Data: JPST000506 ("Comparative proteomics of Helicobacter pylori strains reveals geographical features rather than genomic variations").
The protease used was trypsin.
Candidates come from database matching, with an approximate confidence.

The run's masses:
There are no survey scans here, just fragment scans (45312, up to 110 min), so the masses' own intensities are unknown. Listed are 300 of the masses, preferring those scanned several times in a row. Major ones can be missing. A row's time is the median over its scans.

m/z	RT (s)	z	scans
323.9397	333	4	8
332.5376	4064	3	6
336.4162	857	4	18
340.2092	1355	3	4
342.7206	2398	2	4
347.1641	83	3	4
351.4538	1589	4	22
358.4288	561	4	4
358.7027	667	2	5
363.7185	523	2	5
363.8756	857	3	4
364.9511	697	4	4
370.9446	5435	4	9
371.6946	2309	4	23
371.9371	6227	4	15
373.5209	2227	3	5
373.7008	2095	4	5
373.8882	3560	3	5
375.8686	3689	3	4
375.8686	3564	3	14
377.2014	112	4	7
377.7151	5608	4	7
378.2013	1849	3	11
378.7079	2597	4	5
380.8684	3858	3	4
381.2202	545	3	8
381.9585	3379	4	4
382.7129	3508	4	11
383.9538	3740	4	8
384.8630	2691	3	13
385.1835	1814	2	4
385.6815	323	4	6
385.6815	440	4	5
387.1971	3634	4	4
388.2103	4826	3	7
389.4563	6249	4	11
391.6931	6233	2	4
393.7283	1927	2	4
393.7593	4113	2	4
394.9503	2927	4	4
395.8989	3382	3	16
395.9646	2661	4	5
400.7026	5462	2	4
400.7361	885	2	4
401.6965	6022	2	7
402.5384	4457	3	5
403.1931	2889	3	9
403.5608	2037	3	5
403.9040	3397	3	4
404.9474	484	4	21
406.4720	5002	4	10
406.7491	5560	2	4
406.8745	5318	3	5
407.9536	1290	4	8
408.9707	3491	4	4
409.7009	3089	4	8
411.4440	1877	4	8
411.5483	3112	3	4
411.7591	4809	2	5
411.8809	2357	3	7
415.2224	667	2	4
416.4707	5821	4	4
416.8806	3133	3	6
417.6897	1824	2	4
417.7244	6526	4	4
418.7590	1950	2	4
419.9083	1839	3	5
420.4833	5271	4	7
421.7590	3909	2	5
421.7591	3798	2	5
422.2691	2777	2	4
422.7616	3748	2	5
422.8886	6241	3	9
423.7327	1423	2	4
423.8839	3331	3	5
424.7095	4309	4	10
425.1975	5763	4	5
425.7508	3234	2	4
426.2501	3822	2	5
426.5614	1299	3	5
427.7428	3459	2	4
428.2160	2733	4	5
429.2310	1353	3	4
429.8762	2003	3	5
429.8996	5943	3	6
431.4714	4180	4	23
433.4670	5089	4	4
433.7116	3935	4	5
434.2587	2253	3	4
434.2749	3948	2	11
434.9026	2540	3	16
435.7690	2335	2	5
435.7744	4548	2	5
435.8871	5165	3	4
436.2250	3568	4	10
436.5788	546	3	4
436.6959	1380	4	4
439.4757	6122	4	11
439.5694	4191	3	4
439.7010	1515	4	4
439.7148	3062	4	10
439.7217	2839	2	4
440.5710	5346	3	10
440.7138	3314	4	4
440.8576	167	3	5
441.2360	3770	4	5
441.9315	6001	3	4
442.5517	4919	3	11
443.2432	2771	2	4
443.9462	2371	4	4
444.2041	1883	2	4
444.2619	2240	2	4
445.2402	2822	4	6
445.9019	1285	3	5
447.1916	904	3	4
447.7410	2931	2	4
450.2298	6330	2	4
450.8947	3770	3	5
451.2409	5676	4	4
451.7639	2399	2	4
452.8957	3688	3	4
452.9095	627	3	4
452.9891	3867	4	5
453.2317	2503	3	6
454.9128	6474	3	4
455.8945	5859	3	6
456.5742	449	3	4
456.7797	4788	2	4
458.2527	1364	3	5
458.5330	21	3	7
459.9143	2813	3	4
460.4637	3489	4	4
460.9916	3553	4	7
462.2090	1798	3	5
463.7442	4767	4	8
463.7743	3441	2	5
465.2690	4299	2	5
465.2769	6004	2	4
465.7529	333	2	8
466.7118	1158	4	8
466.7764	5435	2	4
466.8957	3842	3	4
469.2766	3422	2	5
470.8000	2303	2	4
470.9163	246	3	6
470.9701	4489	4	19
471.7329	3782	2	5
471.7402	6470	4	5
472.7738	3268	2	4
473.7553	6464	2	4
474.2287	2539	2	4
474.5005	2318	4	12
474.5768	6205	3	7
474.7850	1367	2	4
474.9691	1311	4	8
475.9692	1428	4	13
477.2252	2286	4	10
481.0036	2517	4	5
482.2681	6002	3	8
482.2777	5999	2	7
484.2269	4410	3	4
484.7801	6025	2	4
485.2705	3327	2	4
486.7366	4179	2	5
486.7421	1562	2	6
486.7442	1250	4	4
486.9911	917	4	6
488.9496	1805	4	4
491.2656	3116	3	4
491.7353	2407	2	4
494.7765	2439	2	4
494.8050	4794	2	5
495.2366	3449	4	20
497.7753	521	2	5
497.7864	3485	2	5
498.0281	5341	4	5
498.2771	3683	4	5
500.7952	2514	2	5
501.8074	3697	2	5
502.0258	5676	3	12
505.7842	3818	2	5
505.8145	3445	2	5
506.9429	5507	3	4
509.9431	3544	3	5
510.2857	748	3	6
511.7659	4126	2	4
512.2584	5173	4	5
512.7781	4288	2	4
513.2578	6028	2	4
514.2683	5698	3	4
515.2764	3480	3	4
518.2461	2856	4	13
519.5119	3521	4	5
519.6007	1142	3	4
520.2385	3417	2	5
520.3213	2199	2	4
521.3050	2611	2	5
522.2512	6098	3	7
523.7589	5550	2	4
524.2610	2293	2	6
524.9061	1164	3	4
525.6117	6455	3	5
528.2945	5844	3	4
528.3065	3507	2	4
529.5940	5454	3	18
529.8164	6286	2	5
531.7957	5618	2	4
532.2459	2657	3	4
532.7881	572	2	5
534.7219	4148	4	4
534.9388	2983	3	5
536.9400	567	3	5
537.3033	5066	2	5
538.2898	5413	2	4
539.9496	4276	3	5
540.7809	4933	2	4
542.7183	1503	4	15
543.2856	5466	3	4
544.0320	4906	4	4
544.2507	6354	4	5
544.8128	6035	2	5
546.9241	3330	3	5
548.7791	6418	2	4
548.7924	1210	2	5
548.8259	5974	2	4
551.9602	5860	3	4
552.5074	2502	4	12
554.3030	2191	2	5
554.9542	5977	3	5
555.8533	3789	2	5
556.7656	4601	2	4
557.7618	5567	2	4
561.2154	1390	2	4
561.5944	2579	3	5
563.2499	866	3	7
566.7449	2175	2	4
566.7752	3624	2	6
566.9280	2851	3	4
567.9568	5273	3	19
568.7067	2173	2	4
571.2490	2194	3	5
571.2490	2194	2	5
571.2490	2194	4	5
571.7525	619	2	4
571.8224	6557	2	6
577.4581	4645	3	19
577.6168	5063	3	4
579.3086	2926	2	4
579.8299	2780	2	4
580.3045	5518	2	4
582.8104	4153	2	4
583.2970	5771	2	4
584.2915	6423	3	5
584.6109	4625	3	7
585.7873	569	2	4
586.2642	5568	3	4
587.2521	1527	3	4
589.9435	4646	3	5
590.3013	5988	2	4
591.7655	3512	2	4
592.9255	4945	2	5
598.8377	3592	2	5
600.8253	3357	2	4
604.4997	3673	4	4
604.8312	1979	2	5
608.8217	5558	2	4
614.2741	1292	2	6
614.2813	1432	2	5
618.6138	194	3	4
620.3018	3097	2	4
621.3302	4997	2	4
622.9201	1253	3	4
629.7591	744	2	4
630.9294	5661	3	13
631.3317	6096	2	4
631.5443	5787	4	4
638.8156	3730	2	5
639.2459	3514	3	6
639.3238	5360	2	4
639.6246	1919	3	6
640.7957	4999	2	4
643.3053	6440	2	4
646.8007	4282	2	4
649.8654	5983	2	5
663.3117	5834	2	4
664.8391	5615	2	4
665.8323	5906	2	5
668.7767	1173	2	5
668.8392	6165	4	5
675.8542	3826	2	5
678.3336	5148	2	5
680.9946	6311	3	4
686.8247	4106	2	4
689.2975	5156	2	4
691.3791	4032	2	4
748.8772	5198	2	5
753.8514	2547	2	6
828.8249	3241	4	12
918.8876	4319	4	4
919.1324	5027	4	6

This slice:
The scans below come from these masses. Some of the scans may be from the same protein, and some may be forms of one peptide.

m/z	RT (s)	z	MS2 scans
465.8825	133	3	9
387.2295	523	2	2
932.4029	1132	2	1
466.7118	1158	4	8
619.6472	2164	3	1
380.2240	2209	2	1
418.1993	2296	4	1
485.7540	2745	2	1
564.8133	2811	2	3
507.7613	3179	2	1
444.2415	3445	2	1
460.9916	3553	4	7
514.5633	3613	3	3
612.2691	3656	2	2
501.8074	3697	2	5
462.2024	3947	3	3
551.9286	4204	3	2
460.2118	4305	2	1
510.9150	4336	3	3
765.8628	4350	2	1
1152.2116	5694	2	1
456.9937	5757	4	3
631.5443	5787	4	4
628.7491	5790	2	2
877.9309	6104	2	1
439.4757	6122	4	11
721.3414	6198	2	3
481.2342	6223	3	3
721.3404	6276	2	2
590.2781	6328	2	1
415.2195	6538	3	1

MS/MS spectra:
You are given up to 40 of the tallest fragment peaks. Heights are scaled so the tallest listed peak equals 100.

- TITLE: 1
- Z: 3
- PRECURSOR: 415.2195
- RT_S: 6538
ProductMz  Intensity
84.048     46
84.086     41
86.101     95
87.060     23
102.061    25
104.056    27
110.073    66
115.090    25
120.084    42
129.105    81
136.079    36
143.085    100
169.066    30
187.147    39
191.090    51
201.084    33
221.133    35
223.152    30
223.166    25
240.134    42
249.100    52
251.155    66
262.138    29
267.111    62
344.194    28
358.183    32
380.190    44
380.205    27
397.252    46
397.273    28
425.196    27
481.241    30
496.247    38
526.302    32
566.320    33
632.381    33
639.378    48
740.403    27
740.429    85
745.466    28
Match: EGVSMTLEHLK
Estimated confidence: fairly confident, 90%
Source protein: Anthranilate phosphoribosyltransferase (trpD, P56737)
Assignments: 104.06: imm M | 110.07: imm H | 397.25: y3 | 526.30: y4 | 639.38: y5 | 740.43: y6

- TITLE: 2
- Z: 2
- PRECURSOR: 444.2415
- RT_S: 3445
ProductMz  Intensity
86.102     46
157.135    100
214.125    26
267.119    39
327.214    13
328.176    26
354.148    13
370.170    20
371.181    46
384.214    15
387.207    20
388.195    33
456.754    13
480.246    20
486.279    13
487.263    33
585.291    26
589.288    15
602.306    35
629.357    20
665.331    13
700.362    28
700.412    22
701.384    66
Match: no confident match

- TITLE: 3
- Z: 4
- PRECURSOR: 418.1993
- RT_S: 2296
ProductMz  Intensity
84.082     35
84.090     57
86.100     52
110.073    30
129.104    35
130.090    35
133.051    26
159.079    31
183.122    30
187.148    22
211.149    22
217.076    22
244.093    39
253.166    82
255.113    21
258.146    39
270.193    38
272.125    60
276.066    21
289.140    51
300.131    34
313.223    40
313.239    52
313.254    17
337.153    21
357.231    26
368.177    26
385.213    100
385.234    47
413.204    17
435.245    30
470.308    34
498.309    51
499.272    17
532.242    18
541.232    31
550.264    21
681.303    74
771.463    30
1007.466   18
Match: LRDLTDAGM[+15.9949]MDC[+57.0215]KK
Estimated confidence: fairly confident, 85%
Source protein: Elongation factor Ts (tsf, Q9ZJ71)
Assignments: 84.08: imm K-NH3 | 244.09: DAG internal | 253.17: b2-NH3 | 270.19: b2 | 357.23: a3 | 385.21: b3 | 413.20: b8-NH3 2+ | 435.25: y3 | 470.31: a4 | 498.31: b4 | 550.26: y4 | 681.30: y5

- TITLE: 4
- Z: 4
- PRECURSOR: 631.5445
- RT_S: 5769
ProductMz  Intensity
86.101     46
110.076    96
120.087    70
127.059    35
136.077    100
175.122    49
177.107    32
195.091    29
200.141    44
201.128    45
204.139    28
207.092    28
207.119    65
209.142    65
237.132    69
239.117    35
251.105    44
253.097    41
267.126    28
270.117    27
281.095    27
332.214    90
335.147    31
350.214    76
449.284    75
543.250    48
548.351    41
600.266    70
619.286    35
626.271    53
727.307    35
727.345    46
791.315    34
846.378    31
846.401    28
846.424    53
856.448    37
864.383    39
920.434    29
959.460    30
Match: HVIVVSGDGDGFAIGGNHTM[+15.9949]HAC[+57.0215]R
Estimated confidence: fairly confident, 90%
Source protein: 2-oxoglutarate ferredoxin oxidoreductase subunit beta (korB, A0A024BZG2)
Assignments: 175.12: y1 | 209.14: a2 | 237.13: b2 | 332.21: b3-H2O | 335.15: y2 | 350.21: b3 | 449.28: b4 | 543.25: y4 | 548.35: b5 | 626.27: y11-H2O 2+ | 791.32: y6 | 846.42: b9-H2O | 864.38: y7-CH4SO

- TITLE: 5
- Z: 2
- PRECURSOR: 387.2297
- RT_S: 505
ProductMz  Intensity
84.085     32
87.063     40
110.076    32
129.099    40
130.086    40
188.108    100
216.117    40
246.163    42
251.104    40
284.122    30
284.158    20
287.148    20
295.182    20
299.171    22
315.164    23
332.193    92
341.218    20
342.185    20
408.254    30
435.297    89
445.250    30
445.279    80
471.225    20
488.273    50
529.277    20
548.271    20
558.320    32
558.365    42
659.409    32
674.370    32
Match: NTLLNAK
Estimated confidence: fairly confident, 90%
Source protein: a variant or close relative of Phospho-sugar mutase (BB451_06570, A0AB73QKW8)
Assignments: 130.09: y1-NH3 | 299.17: LNA internal | 315.16: y3-NH3 | 332.19: y3 | 341.22: LLN internal | 445.28: y4 | 558.37: y5 | 659.41: y6

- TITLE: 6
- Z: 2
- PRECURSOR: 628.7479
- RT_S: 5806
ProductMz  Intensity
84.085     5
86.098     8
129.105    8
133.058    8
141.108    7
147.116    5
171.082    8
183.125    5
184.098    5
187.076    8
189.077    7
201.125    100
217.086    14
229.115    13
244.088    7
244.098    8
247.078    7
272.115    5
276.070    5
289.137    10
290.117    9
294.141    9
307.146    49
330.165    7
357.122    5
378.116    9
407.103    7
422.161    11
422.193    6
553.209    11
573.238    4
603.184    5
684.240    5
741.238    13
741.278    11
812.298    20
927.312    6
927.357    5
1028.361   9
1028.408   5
Match: DLTDAGMMDC[+57.0215]K
Estimated confidence: confident, 99%
Source protein: Elongation factor Ts (tsf, Q9ZJ71)
Assignments: 86.10: imm L/I | 147.12: y1 | 201.13: a2 | 229.12: b2 | 290.12: y2-NH3 | 307.15: y2 | 330.17: b3 | 378.12: MMD internal | 407.10: MDC[+57.0215] internal | 553.21: y4 | 684.24: y5 | 741.28: y6 | 812.30: y7

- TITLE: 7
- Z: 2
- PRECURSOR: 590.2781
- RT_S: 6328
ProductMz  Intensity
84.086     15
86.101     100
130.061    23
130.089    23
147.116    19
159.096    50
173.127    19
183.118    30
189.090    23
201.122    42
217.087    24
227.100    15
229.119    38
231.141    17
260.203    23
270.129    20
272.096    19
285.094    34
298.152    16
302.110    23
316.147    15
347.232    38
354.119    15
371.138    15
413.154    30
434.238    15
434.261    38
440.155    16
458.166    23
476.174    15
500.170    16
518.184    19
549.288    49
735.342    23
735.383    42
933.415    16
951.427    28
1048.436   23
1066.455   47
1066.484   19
Match: IDSEWDSSIK
Estimated confidence: confident, 99%
Source protein: tRNA U34 carboxymethyltransferase (cmoB, Q9ZKH1)
Assignments: 201.12: a2 | 229.12: b2 | 316.15: b3 | 347.23: y3 | 434.26: y4 | 476.17: WDSS internal | 518.18: DSEW internal | 549.29: y5 | 933.42: y8-H2O | 951.43: y8 | 1066.46: y9

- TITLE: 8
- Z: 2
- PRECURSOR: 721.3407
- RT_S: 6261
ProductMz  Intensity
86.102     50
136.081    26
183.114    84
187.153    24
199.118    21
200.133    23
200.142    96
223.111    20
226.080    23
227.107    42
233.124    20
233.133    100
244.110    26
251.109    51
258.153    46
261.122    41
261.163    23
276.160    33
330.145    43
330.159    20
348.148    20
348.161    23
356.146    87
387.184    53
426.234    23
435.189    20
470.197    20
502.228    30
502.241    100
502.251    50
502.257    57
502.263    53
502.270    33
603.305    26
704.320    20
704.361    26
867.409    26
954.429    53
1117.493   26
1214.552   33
Match: NLPYSYTTPEEK
Estimated confidence: confident, 99%
Source protein: Phospho-sugar mutase (BB451_06570, A0AB73QKW8)
Assignments: 200.14: a2 | 276.16: y2 | 356.15: PEE internal | 387.18: y3-H2O | 502.25: y4 | 603.31: y5 | 867.41: y7 | 954.43: y8 | 1117.49: y9 | 1214.55: y10

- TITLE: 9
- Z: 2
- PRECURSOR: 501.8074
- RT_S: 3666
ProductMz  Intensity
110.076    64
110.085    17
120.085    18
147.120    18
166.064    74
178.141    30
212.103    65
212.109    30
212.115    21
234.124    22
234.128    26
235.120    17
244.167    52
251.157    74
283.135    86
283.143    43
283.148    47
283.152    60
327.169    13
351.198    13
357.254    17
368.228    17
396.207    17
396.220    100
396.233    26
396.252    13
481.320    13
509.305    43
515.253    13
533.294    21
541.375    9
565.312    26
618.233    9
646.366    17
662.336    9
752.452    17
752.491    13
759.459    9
Match: IHPNALIPK
Estimated confidence: fairly confident, 90%
Source protein: Deoxyuridine 5'-triphosphate nucleotidohydrolase (dut, O25536)
Assignments: 244.17: y2 | 357.25: y3 | 368.23: y7-NH3 2+ | 533.29: b5 | 541.38: y5 | 646.37: b6 | 759.46: b7

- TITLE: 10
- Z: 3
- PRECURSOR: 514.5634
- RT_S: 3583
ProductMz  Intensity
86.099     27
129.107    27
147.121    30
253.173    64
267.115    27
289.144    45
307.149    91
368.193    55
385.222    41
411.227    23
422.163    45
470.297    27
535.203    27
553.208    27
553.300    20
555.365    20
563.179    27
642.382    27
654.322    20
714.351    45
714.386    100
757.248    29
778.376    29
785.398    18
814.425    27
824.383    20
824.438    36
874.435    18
Compared with scan 3, this peptide measures about 128.10 Da lighter. The peaks in common include scan 3's b3. Moved by the same mass: scan 3's y3 to 307.15 (y2 here), y4 to 422.16 (y3 here), y5 to 553.21 (y4 here).
Match: LRDLTDAGM[+15.9949]MDC[+57.0215]K
Estimated confidence: leaning, 80%
Other possibilities: LRDLTDAGMM[+15.9949]DC[+57.0215]K - doubtful, 10%
Source protein: Elongation factor Ts (tsf, Q9ZJ71)
Assignments for the leading candidate: 86.10: imm L/I | 307.15: y2 | 368.19: b3-NH3 | 385.22: b3 | 422.16: y3 | 535.20: y4-H2O | 553.21: y4 | 714.39: b6 | 824.44: b8-H2O

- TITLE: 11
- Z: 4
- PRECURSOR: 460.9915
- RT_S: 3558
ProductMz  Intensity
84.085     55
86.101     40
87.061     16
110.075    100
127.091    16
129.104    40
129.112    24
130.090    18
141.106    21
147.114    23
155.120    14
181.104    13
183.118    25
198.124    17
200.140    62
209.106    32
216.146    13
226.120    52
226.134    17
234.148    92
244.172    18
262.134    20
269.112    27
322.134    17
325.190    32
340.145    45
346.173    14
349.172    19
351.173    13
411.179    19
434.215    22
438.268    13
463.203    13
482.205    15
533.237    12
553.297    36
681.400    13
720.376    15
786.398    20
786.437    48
Match: NIAMHAAAM[+15.9949]KPQVLDSK
Estimated confidence: tentative, 45%
Other possibilities: NIAM[+15.9949]HAAAMKPQVLDSK - tentative, 40%
Source protein: a variant or close relative of Elongation factor Ts (tsf, Q9ZJ71)
Assignments for the leading candidate: 129.10: y1-H2O | 147.11: y1 | 200.14: a2 | 234.15: y2 | 325.19: PQV internal | 340.15: AMH internal | 346.17: b7-H2O 2+ | 349.17: y3 | 411.18: AMHA internal | 438.27: PQVL internal | 553.30: PQVLD internal | 786.44: y7

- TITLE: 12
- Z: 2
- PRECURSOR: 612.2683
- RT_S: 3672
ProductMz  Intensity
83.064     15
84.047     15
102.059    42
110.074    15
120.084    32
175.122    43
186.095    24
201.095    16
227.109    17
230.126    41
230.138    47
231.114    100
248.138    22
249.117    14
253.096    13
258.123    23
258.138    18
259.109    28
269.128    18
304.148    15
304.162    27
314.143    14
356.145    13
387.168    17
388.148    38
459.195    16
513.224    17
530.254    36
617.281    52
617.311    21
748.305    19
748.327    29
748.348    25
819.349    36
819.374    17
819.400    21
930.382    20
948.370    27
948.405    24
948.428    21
Match: QFEAMSPEER
Estimated confidence: confident, 99%
Source protein: 2-oxoglutarate ferredoxin oxidoreductase subunit beta (korB, A0A024BZG2)
Assignments: 120.08: imm F | 248.14: a2 | 258.12: b2-H2O | 259.11: b2-NH3 | 304.16: y2 | 356.15: PEE internal | 387.17: b3-H2O | 388.15: b3-NH3 | 459.20: b4-NH3 | 513.22: y4-NH3 | 530.25: y4 | 617.28: y5 | 748.33: y6 | 819.37: y7 | 930.38: y8-H2O | 948.41: y8

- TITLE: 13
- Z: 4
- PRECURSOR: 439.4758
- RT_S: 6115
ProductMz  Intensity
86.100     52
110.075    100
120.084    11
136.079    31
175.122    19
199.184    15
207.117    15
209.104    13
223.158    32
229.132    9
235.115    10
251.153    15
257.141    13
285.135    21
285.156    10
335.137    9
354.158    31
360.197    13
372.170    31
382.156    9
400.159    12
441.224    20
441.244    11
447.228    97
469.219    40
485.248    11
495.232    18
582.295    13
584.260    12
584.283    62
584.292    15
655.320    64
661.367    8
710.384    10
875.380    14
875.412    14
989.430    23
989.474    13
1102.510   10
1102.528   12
Match: APSFHIINGYAHSNAR
Estimated confidence: confident, 99%
Source protein: a variant or close relative of Elongation factor Ts (tsf, Q9ZJ71)
Assignments: 175.12: y1 | 229.13: y2-NH3 | 285.16: ING internal | 335.14: NGY internal | 360.20: y3 | 447.23: y4 | 469.22: PSFH internal | 485.25: SFHI internal | 495.23: y9 2+ | 584.29: y5 | 655.32: y6 | 875.41: y8 | 989.47: y9 | 1102.53: y10

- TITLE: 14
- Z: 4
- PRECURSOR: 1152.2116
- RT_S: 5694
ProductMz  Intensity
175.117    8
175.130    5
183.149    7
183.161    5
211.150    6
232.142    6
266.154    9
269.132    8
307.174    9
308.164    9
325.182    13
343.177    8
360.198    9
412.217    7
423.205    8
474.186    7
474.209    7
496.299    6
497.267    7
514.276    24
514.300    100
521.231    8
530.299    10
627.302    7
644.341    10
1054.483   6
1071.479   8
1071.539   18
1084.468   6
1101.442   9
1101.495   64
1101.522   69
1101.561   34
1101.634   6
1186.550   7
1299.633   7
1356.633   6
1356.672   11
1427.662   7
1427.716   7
Match: no confident match

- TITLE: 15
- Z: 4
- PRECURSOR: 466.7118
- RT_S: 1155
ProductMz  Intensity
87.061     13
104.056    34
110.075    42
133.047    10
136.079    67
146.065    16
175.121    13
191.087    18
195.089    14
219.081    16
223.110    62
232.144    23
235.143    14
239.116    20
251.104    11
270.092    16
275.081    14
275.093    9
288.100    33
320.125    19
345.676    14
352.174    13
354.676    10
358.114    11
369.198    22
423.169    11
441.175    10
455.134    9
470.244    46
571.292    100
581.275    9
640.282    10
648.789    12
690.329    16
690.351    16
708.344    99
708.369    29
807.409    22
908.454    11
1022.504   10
Match: MSSYVNC[+57.0215]NTVHTTHGR
Estimated confidence: confident, 99%
Source protein: 2-oxoglutarate ferredoxin oxidoreductase subunit beta (korB, A0A024BZG2)
Assignments: 104.06: imm M | 175.12: y1 | 191.09: a2 | 219.08: b2 | 232.14: y2 | 275.08: NC[+57.0215] internal | 288.10: b3-H2O | 345.68: y6-H2O 2+ | 352.17: y3-NH3 | 354.68: y6 2+ | 369.20: y3 | 470.24: y4 | 571.29: y5 | 640.28: y11-NH3 2+ | 648.79: y11 2+ | 690.35: y6-H2O | 708.34: y6 | 807.41: y7 | 908.45: y8 | 1022.50: y9

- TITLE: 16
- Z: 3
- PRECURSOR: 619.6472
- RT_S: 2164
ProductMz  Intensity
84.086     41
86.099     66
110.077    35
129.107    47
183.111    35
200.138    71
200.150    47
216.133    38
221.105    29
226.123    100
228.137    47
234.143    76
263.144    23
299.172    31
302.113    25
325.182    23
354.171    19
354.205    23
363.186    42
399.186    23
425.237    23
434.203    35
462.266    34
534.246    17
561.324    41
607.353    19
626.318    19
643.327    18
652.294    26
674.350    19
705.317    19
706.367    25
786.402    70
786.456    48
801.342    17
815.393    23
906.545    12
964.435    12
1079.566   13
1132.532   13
Match: NIAM[+15.9949]HAAAM[+15.9949]KPQVLDSK
Estimated confidence: fairly confident, 90%
Source protein: a variant or close relative of Elongation factor Ts (tsf, Q9ZJ71)
Assignments: 86.10: imm L/I | 200.14: a2 | 216.13: y2-H2O | 228.14: b2 | 234.14: y2 | 299.17: b3 | 354.17: b7-H2O 2+ | 561.32: y5 | 706.37: y13 2+ | 815.39: y15 2+

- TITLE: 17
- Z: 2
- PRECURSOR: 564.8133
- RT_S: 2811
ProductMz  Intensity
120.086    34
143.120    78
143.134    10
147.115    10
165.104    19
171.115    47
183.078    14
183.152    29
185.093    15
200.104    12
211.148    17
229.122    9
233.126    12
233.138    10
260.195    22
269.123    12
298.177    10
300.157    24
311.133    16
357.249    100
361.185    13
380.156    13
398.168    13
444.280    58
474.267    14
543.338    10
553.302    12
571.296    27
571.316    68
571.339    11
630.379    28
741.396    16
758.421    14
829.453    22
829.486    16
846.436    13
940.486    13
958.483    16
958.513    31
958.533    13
Match: AVEAQSVSPLK
Estimated confidence: confident, 99%
Source protein: Uncharacterized protein (AA973_07015, A0A1A9HA58)
Assignments: 143.12: a2 | 147.12: y1 | 171.12: b2 | 185.09: SP internal | 200.10: AQ internal | 260.20: y2 | 298.18: SPL internal | 300.16: b3 | 357.25: y3 | 444.28: y4 | 630.38: y6 | 829.49: y8 | 958.51: y9

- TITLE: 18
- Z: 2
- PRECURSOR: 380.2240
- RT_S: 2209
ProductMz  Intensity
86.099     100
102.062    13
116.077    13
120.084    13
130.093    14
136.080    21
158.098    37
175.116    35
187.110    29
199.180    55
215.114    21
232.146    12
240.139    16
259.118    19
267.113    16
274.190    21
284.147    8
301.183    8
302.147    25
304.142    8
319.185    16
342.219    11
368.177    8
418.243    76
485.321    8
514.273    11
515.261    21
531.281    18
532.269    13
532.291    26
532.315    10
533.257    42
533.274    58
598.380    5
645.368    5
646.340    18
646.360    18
Match: LLDVSGR
Estimated confidence: fairly confident, 95%
Source protein: tRNA (5-methylaminomethyl-2-thiouridylate)-methyltransferase (A0A6F8EMU0)
Assignments: 86.10: imm L/I | 175.12: y1 | 199.18: a2 | 215.11: y2-NH3 | 302.15: y3-NH3 | 418.24: y4 | 515.26: y5-H2O | 533.27: y5 | 646.36: y6

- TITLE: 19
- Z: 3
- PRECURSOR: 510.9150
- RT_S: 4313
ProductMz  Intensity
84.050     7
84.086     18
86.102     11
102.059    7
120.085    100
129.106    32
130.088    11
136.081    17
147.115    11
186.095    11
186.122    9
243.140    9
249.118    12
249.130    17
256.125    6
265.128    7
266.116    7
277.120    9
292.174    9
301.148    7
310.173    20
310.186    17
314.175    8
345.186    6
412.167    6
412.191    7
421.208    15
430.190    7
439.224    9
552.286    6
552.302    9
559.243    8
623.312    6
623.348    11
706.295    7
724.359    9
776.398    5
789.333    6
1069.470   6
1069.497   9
Match: FEGKDETTALEYK
Estimated confidence: confident, 99%
Source protein: Phospho-sugar mutase (BB451_06570, A0AB73QKW8)
Assignments: 130.09: y1-NH3 | 147.12: y1 | 277.12: b2 | 310.17: y2 | 421.21: y3-H2O | 439.22: y3 | 552.30: y4 | 559.24: b5-H2O | 623.35: y5 | 706.30: b6 | 789.33: b7-H2O | 1069.50: y9

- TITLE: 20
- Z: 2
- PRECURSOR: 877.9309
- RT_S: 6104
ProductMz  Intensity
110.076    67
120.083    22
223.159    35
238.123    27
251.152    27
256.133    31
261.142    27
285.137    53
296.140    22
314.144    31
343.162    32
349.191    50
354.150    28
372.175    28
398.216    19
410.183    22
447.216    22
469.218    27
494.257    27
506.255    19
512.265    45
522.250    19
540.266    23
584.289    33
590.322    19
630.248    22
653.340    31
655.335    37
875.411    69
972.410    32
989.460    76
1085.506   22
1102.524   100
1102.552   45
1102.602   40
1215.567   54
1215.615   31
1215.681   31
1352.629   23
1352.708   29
The same neutral mass as scan 13, in a different charge state and at about the same time. The peaks in common include that scan's y5, y6, y8, y9 and y10.
Match: APSFHIINGYAHSNAR
Estimated confidence: confident, 99%
Source protein: a variant or close relative of Elongation factor Ts (tsf, Q9ZJ71)
Assignments: 120.08: imm F | 238.12: b3-H2O | 256.13: b3 | 296.14: AHS internal | 410.18: AHSN internal | 512.27: a5 | 522.25: b5-H2O | 540.27: b5 | 584.29: y5 | 653.34: b6 | 655.34: y6 | 875.41: y8 | 972.41: y9-NH3 | 989.46: y9 | 1085.51: y10-NH3 | 1102.55: y10 | 1215.62: y11 | 1352.71: y12

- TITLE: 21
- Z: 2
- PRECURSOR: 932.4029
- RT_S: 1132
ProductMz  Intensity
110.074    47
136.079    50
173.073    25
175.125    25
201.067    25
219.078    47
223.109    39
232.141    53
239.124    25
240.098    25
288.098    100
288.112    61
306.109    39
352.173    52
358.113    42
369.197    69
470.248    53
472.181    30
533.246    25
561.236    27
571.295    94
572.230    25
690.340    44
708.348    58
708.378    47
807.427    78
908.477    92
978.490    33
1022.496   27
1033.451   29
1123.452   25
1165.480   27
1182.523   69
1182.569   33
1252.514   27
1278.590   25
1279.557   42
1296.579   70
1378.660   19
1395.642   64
The same neutral mass as scan 15, at another charge and at about the same time. The peaks in common include that scan's b2, y2, y3, y4, y5, y6, y7 and y9.
Match: MSSYVNC[+57.0215]NTVHTTHGR
Estimated confidence: confident, 99%
Source protein: 2-oxoglutarate ferredoxin oxidoreductase subunit beta (korB, A0A024BZG2)
Assignments: 110.07: imm H | 201.07: b2-H2O | 219.08: b2 | 232.14: y2 | 288.10: b3-H2O | 306.11: b3 | 352.17: y3-NH3 | 369.20: y3 | 470.25: y4 | 571.30: y5 | 690.34: y6-H2O | 708.35: y6 | 807.43: y7 | 908.48: y8 | 1022.50: y9 | 1182.52: y10 | 1278.59: y11-H2O | 1279.56: y11-NH3 | 1296.58: y11 | 1395.64: y12

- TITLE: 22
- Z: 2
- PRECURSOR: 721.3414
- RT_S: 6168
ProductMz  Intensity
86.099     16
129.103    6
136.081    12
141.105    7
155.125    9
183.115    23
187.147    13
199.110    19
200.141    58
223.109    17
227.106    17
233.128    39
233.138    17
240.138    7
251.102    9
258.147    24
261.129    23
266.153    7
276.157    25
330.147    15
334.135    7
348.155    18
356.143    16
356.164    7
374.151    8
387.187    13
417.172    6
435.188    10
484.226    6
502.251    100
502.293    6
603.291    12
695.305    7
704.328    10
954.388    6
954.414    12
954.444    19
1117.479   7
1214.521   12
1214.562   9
Same precursor as scan 8, but 2 min earlier. Recurring here: that scan's y2, y4, y8 and y10.
Match: NLPYSYTTPEEK
Estimated confidence: fairly confident, 90%
Source protein: Phospho-sugar mutase (BB451_06570, A0AB73QKW8)
Assignments: 129.10: y1-H2O | 199.11: TP internal | 200.14: a2 | 223.11: YS-CO internal | 251.10: YS internal | 258.15: y2-H2O | 276.16: y2 | 330.15: PYS-H2O internal | 348.16: PYS internal | 356.14: PEE internal | 387.19: y3-H2O | 502.25: y4 | 954.44: y8 | 1214.56: y10

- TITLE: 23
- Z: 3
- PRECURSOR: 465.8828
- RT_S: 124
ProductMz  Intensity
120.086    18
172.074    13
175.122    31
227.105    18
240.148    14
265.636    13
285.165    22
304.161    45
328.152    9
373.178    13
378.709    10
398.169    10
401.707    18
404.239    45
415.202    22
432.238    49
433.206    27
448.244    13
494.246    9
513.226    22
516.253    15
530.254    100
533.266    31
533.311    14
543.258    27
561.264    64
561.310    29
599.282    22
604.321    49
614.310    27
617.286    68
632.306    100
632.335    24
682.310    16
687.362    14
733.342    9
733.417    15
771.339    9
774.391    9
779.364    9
Against scan 12, this peptide measures about 172.10 Da heavier. The peaks in common include that scan's y2, y4 and y5.
Match: RQFEAM[+15.9949]SPEER
Estimated confidence: confident, 99%
Source protein: 2-oxoglutarate ferredoxin oxidoreductase subunit beta (korB, A0A024BZG2)
Assignments: 175.12: y1 | 227.11: PE internal | 265.64: y4 2+ | 285.17: b2 | 304.16: y2 | 404.24: a3 | 415.20: b3-NH3 | 432.24: b3 | 433.21: y3 | 513.23: y4-NH3 | 530.25: y4 | 543.26: b4-H2O | 599.28: y5-H2O | 604.32: a5 | 614.31: b5-H2O | 617.29: y5 | 632.31: b5 | 779.36: b6

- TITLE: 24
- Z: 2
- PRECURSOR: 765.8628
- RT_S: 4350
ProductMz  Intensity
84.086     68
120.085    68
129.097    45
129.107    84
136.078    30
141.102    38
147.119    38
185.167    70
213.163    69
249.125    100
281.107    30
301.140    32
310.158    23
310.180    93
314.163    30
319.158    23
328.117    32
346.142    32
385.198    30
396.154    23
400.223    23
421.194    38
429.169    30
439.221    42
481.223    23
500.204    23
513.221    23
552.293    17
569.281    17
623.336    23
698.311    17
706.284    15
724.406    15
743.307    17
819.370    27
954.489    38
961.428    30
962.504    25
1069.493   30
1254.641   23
The same neutral mass as scan 19, at another charge. Shared peaks include scan 19's y2, y3, y4, y5 and y9.
Match: FEGKDETTALEYK
Estimated confidence: confident, 99%
Source protein: Phospho-sugar mutase (BB451_06570, A0AB73QKW8)
Assignments: 136.08: imm Y | 249.13: a2 | 310.18: y2 | 439.22: y3 | 481.22: b9-H2O 2+ | 552.29: y4 | 623.34: y5 | 954.49: y8 | 961.43: b9-H2O | 1069.49: y9 | 1254.64: y11

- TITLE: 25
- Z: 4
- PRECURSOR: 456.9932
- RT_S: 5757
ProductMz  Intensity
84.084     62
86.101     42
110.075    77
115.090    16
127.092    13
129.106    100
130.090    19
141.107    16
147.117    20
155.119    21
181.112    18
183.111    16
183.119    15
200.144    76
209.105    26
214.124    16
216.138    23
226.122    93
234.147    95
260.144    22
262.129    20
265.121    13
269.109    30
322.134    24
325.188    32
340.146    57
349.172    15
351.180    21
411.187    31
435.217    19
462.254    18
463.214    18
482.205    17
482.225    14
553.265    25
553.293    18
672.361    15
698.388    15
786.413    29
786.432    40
Match: NIAMHAAAMKPQVLDSK
Estimated confidence: fairly confident, 90%
Source protein: a variant or close relative of Elongation factor Ts (tsf, Q9ZJ71)
Assignments: 216.14: y2-H2O | 234.15: y2 | 349.17: y3 | 462.25: y4 | 672.36: y6-NH3 | 698.39: y13 2+ | 786.43: y7

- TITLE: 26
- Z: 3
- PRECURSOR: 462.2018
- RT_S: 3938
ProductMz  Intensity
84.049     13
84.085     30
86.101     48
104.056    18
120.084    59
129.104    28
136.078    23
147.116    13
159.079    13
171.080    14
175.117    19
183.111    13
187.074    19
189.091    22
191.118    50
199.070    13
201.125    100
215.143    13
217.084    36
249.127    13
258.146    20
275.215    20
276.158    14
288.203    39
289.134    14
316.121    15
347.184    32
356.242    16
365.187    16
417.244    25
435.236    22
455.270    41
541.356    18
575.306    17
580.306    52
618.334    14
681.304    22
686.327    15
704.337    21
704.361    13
Match: DLTDAGMMDC[+57.0215]KK
Estimated confidence: tentative, 60%
Source protein: Elongation factor Ts (tsf, Q9ZJ71), if the peptide is right
Assignments: 201.13: a2 | 435.24: y3 | 681.30: y5

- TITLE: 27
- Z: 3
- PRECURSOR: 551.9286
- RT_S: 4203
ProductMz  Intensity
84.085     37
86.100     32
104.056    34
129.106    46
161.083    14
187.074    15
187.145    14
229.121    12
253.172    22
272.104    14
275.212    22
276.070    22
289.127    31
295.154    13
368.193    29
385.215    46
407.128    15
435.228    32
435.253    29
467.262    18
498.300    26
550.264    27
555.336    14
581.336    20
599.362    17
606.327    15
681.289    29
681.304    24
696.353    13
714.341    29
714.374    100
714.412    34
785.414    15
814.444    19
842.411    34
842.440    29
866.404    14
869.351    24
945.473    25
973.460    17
Against scan 3, the neutral mass is about 16.00 Da lighter. Shared peaks include that scan's b3, b4, y4 and y5.
Match: LRDLTDAGMMDC[+57.0215]KK
Estimated confidence: confident, 99%
Source protein: Elongation factor Ts (tsf, Q9ZJ71)
Assignments: 275.21: y2 | 368.19: b3-NH3 | 385.22: b3 | 498.30: b4 | 550.26: y4 | 581.34: b5-H2O | 599.36: b5 | 681.29: b12-H2O 2+ | 681.30: y5 | 714.37: b6 | 785.41: b7 | 814.44: a8 | 842.44: b8 | 869.35: y7 | 945.47: a9 | 973.46: b9

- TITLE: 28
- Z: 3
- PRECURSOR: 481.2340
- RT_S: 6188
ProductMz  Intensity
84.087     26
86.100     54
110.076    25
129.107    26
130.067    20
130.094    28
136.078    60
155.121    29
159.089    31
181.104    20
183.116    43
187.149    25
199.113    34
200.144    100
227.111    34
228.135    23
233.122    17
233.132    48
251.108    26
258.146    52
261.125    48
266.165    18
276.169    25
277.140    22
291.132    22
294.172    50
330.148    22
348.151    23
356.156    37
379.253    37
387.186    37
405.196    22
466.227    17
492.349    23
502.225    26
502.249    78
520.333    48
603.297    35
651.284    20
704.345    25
Match: NLPYSYTTPEEK
Estimated confidence: fairly confident, 90%
Source protein: Phospho-sugar mutase (BB451_06570, A0AB73QKW8)
Assignments: 130.07: y2-NH3 2+ | 136.08: imm Y | 228.14: b2 | 258.15: y2-H2O | 387.19: y3-H2O | 405.20: y3 | 502.25: y4 | 603.30: y5 | 704.35: y6

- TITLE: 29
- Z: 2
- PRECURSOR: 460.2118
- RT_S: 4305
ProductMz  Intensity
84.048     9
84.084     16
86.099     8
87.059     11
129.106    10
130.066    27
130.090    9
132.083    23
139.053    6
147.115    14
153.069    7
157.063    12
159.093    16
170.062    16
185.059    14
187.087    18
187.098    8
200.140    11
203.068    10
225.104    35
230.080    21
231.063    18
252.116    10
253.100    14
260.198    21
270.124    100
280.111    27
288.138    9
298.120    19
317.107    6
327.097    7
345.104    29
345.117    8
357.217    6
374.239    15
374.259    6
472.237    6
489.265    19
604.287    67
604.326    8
Match: EWDDNLK
Estimated confidence: fairly confident, 90%
Source protein: Elongation factor Ts (tsf, Q9ZJ71)
Assignments: 86.10: imm L/I | 147.12: y1 | 159.09: imm W | 260.20: y2 | 288.14: a2 | 298.12: b2-H2O | 345.10: DDN internal | 357.22: y3-NH3 | 374.24: y3 | 472.24: y4-NH3 | 489.27: y4 | 604.29: y5

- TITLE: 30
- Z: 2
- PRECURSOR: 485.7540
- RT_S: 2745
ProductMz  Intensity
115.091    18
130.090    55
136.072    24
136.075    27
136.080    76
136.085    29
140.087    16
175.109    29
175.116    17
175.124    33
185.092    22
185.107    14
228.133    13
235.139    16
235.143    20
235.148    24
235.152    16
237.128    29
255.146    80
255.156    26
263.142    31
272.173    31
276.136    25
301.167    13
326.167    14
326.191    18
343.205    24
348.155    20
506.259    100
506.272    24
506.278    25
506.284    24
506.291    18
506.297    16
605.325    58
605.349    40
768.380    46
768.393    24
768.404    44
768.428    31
Match: TTYVYAPR
Estimated confidence: confident, 99%
Source protein: HAD-IA family hydrolase (HGK51_02910, A0ABD7CCS7)
Assignments: 136.08: imm Y | 175.11: a2 | 175.12: y1 | 185.09: b2-H2O | 255.15: y2-NH3 | 272.17: y2 | 343.21: y3 | 348.16: b3-H2O | 506.27: y4 | 605.35: y5 | 768.40: y6

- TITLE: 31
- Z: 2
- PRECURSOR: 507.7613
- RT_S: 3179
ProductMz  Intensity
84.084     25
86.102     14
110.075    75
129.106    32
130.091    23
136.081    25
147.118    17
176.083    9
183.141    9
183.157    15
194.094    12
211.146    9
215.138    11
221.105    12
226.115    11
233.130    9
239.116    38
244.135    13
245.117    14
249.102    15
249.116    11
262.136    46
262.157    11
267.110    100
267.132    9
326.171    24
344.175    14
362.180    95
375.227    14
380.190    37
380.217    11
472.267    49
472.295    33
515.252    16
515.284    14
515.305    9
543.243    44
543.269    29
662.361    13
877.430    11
Match: HELYPLDK
Estimated confidence: fairly confident, 95%
Source protein: tRNA (5-methylaminomethyl-2-thiouridylate)-methyltransferase (A0A6F8EMU0)
Assignments: 239.12: a2 | 245.12: y2-NH3 | 249.10: b2-H2O | 262.14: y2 | 267.11: b2 | 326.17: PLD internal | 362.18: b3-H2O | 375.23: y3 | 380.19: b3

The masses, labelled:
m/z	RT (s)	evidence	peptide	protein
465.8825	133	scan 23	RQFEAM[+15.9949]SPEER	korB
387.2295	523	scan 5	NTLLNAK	a variant or close relative of Phospho-sugar mutase (A0AB73QKW8)
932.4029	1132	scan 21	MSSYVNC[+57.0215]NTVHTTHGR	korB
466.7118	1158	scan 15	MSSYVNC[+57.0215]NTVHTTHGR	korB
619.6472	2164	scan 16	NIAM[+15.9949]HAAAM[+15.9949]KPQVLDSK	a variant or close relative of tsf
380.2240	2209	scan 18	LLDVSGR	tRNA (5-methylaminomethyl-2-thiouridylate)-methyltransferase (A0A6F8EMU0)
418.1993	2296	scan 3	LRDLTDAGM[+15.9949]MDC[+57.0215]KK	tsf
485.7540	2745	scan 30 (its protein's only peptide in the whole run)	TTYVYAPR	HAD-IA family hydrolase (A0ABD7CCS7) (rests on one peptide)
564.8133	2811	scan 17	AVEAQSVSPLK	Uncharacterized protein (A0A1A9HA58)
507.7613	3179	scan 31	HELYPLDK	tRNA (5-methylaminomethyl-2-thiouridylate)-methyltransferase (A0A6F8EMU0)
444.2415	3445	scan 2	unknown	-
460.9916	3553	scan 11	NIAMHAAAM[+15.9949]KPQVLDSK (site uncertain)	a variant or close relative of tsf
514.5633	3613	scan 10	LRDLTDAGM[+15.9949]MDC[+57.0215]K (site uncertain)	tsf
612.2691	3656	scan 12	QFEAMSPEER	korB
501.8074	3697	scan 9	IHPNALIPK	dut
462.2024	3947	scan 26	DLTDAGMMDC[+57.0215]KK (uncertain)	tsf, if the peptide is right
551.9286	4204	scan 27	LRDLTDAGMMDC[+57.0215]KK	tsf
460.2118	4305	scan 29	EWDDNLK	tsf
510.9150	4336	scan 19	FEGKDETTALEYK	Phospho-sugar mutase (A0AB73QKW8)
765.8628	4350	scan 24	FEGKDETTALEYK	Phospho-sugar mutase (A0AB73QKW8)
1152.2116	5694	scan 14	unknown	-
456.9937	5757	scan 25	NIAMHAAAMKPQVLDSK	a variant or close relative of tsf
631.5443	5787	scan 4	HVIVVSGDGDGFAIGGNHTM[+15.9949]HAC[+57.0215]R	korB
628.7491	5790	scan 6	DLTDAGMMDC[+57.0215]K	tsf
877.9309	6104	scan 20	APSFHIINGYAHSNAR	a variant or close relative of tsf
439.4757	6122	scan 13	APSFHIINGYAHSNAR	a variant or close relative of tsf
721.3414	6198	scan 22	NLPYSYTTPEEK	Phospho-sugar mutase (A0AB73QKW8)
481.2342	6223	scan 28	NLPYSYTTPEEK	Phospho-sugar mutase (A0AB73QKW8)
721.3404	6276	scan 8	NLPYSYTTPEEK	Phospho-sugar mutase (A0AB73QKW8)
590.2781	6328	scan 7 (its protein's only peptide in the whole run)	IDSEWDSSIK	cmoB (rests on one peptide)
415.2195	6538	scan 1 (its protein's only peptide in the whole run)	EGVSMTLEHLK	trpD (rests on one peptide)

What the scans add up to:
- Scans 3, 6, 10, 11, 13, 16, 20, 25, 27 and 29: 6 peptides of Elongation factor Ts (tsf, Q9ZJ71) or of its close relatives. Scan 26 may belong here too.
- Scans 4, 12, 15, 21 and 23: 4 peptides of 2-oxoglutarate ferredoxin oxidoreductase subunit beta (korB, A0A024BZG2). These scans cover residues 57-72, 88-111 and 230-240 of its 273 residues.
- Scans 5, 8, 19, 22, 24 and 28: 3 peptides of Phospho-sugar mutase (BB451_06570, A0AB73QKW8) or of its close relatives.
- Scans 18 and 31: 2 peptides of tRNA (5-methylaminomethyl-2-thiouridylate)-methyltransferase (A0A6F8EMU0). These scans cover residues 191-197 and 334-341 of its 350 residues.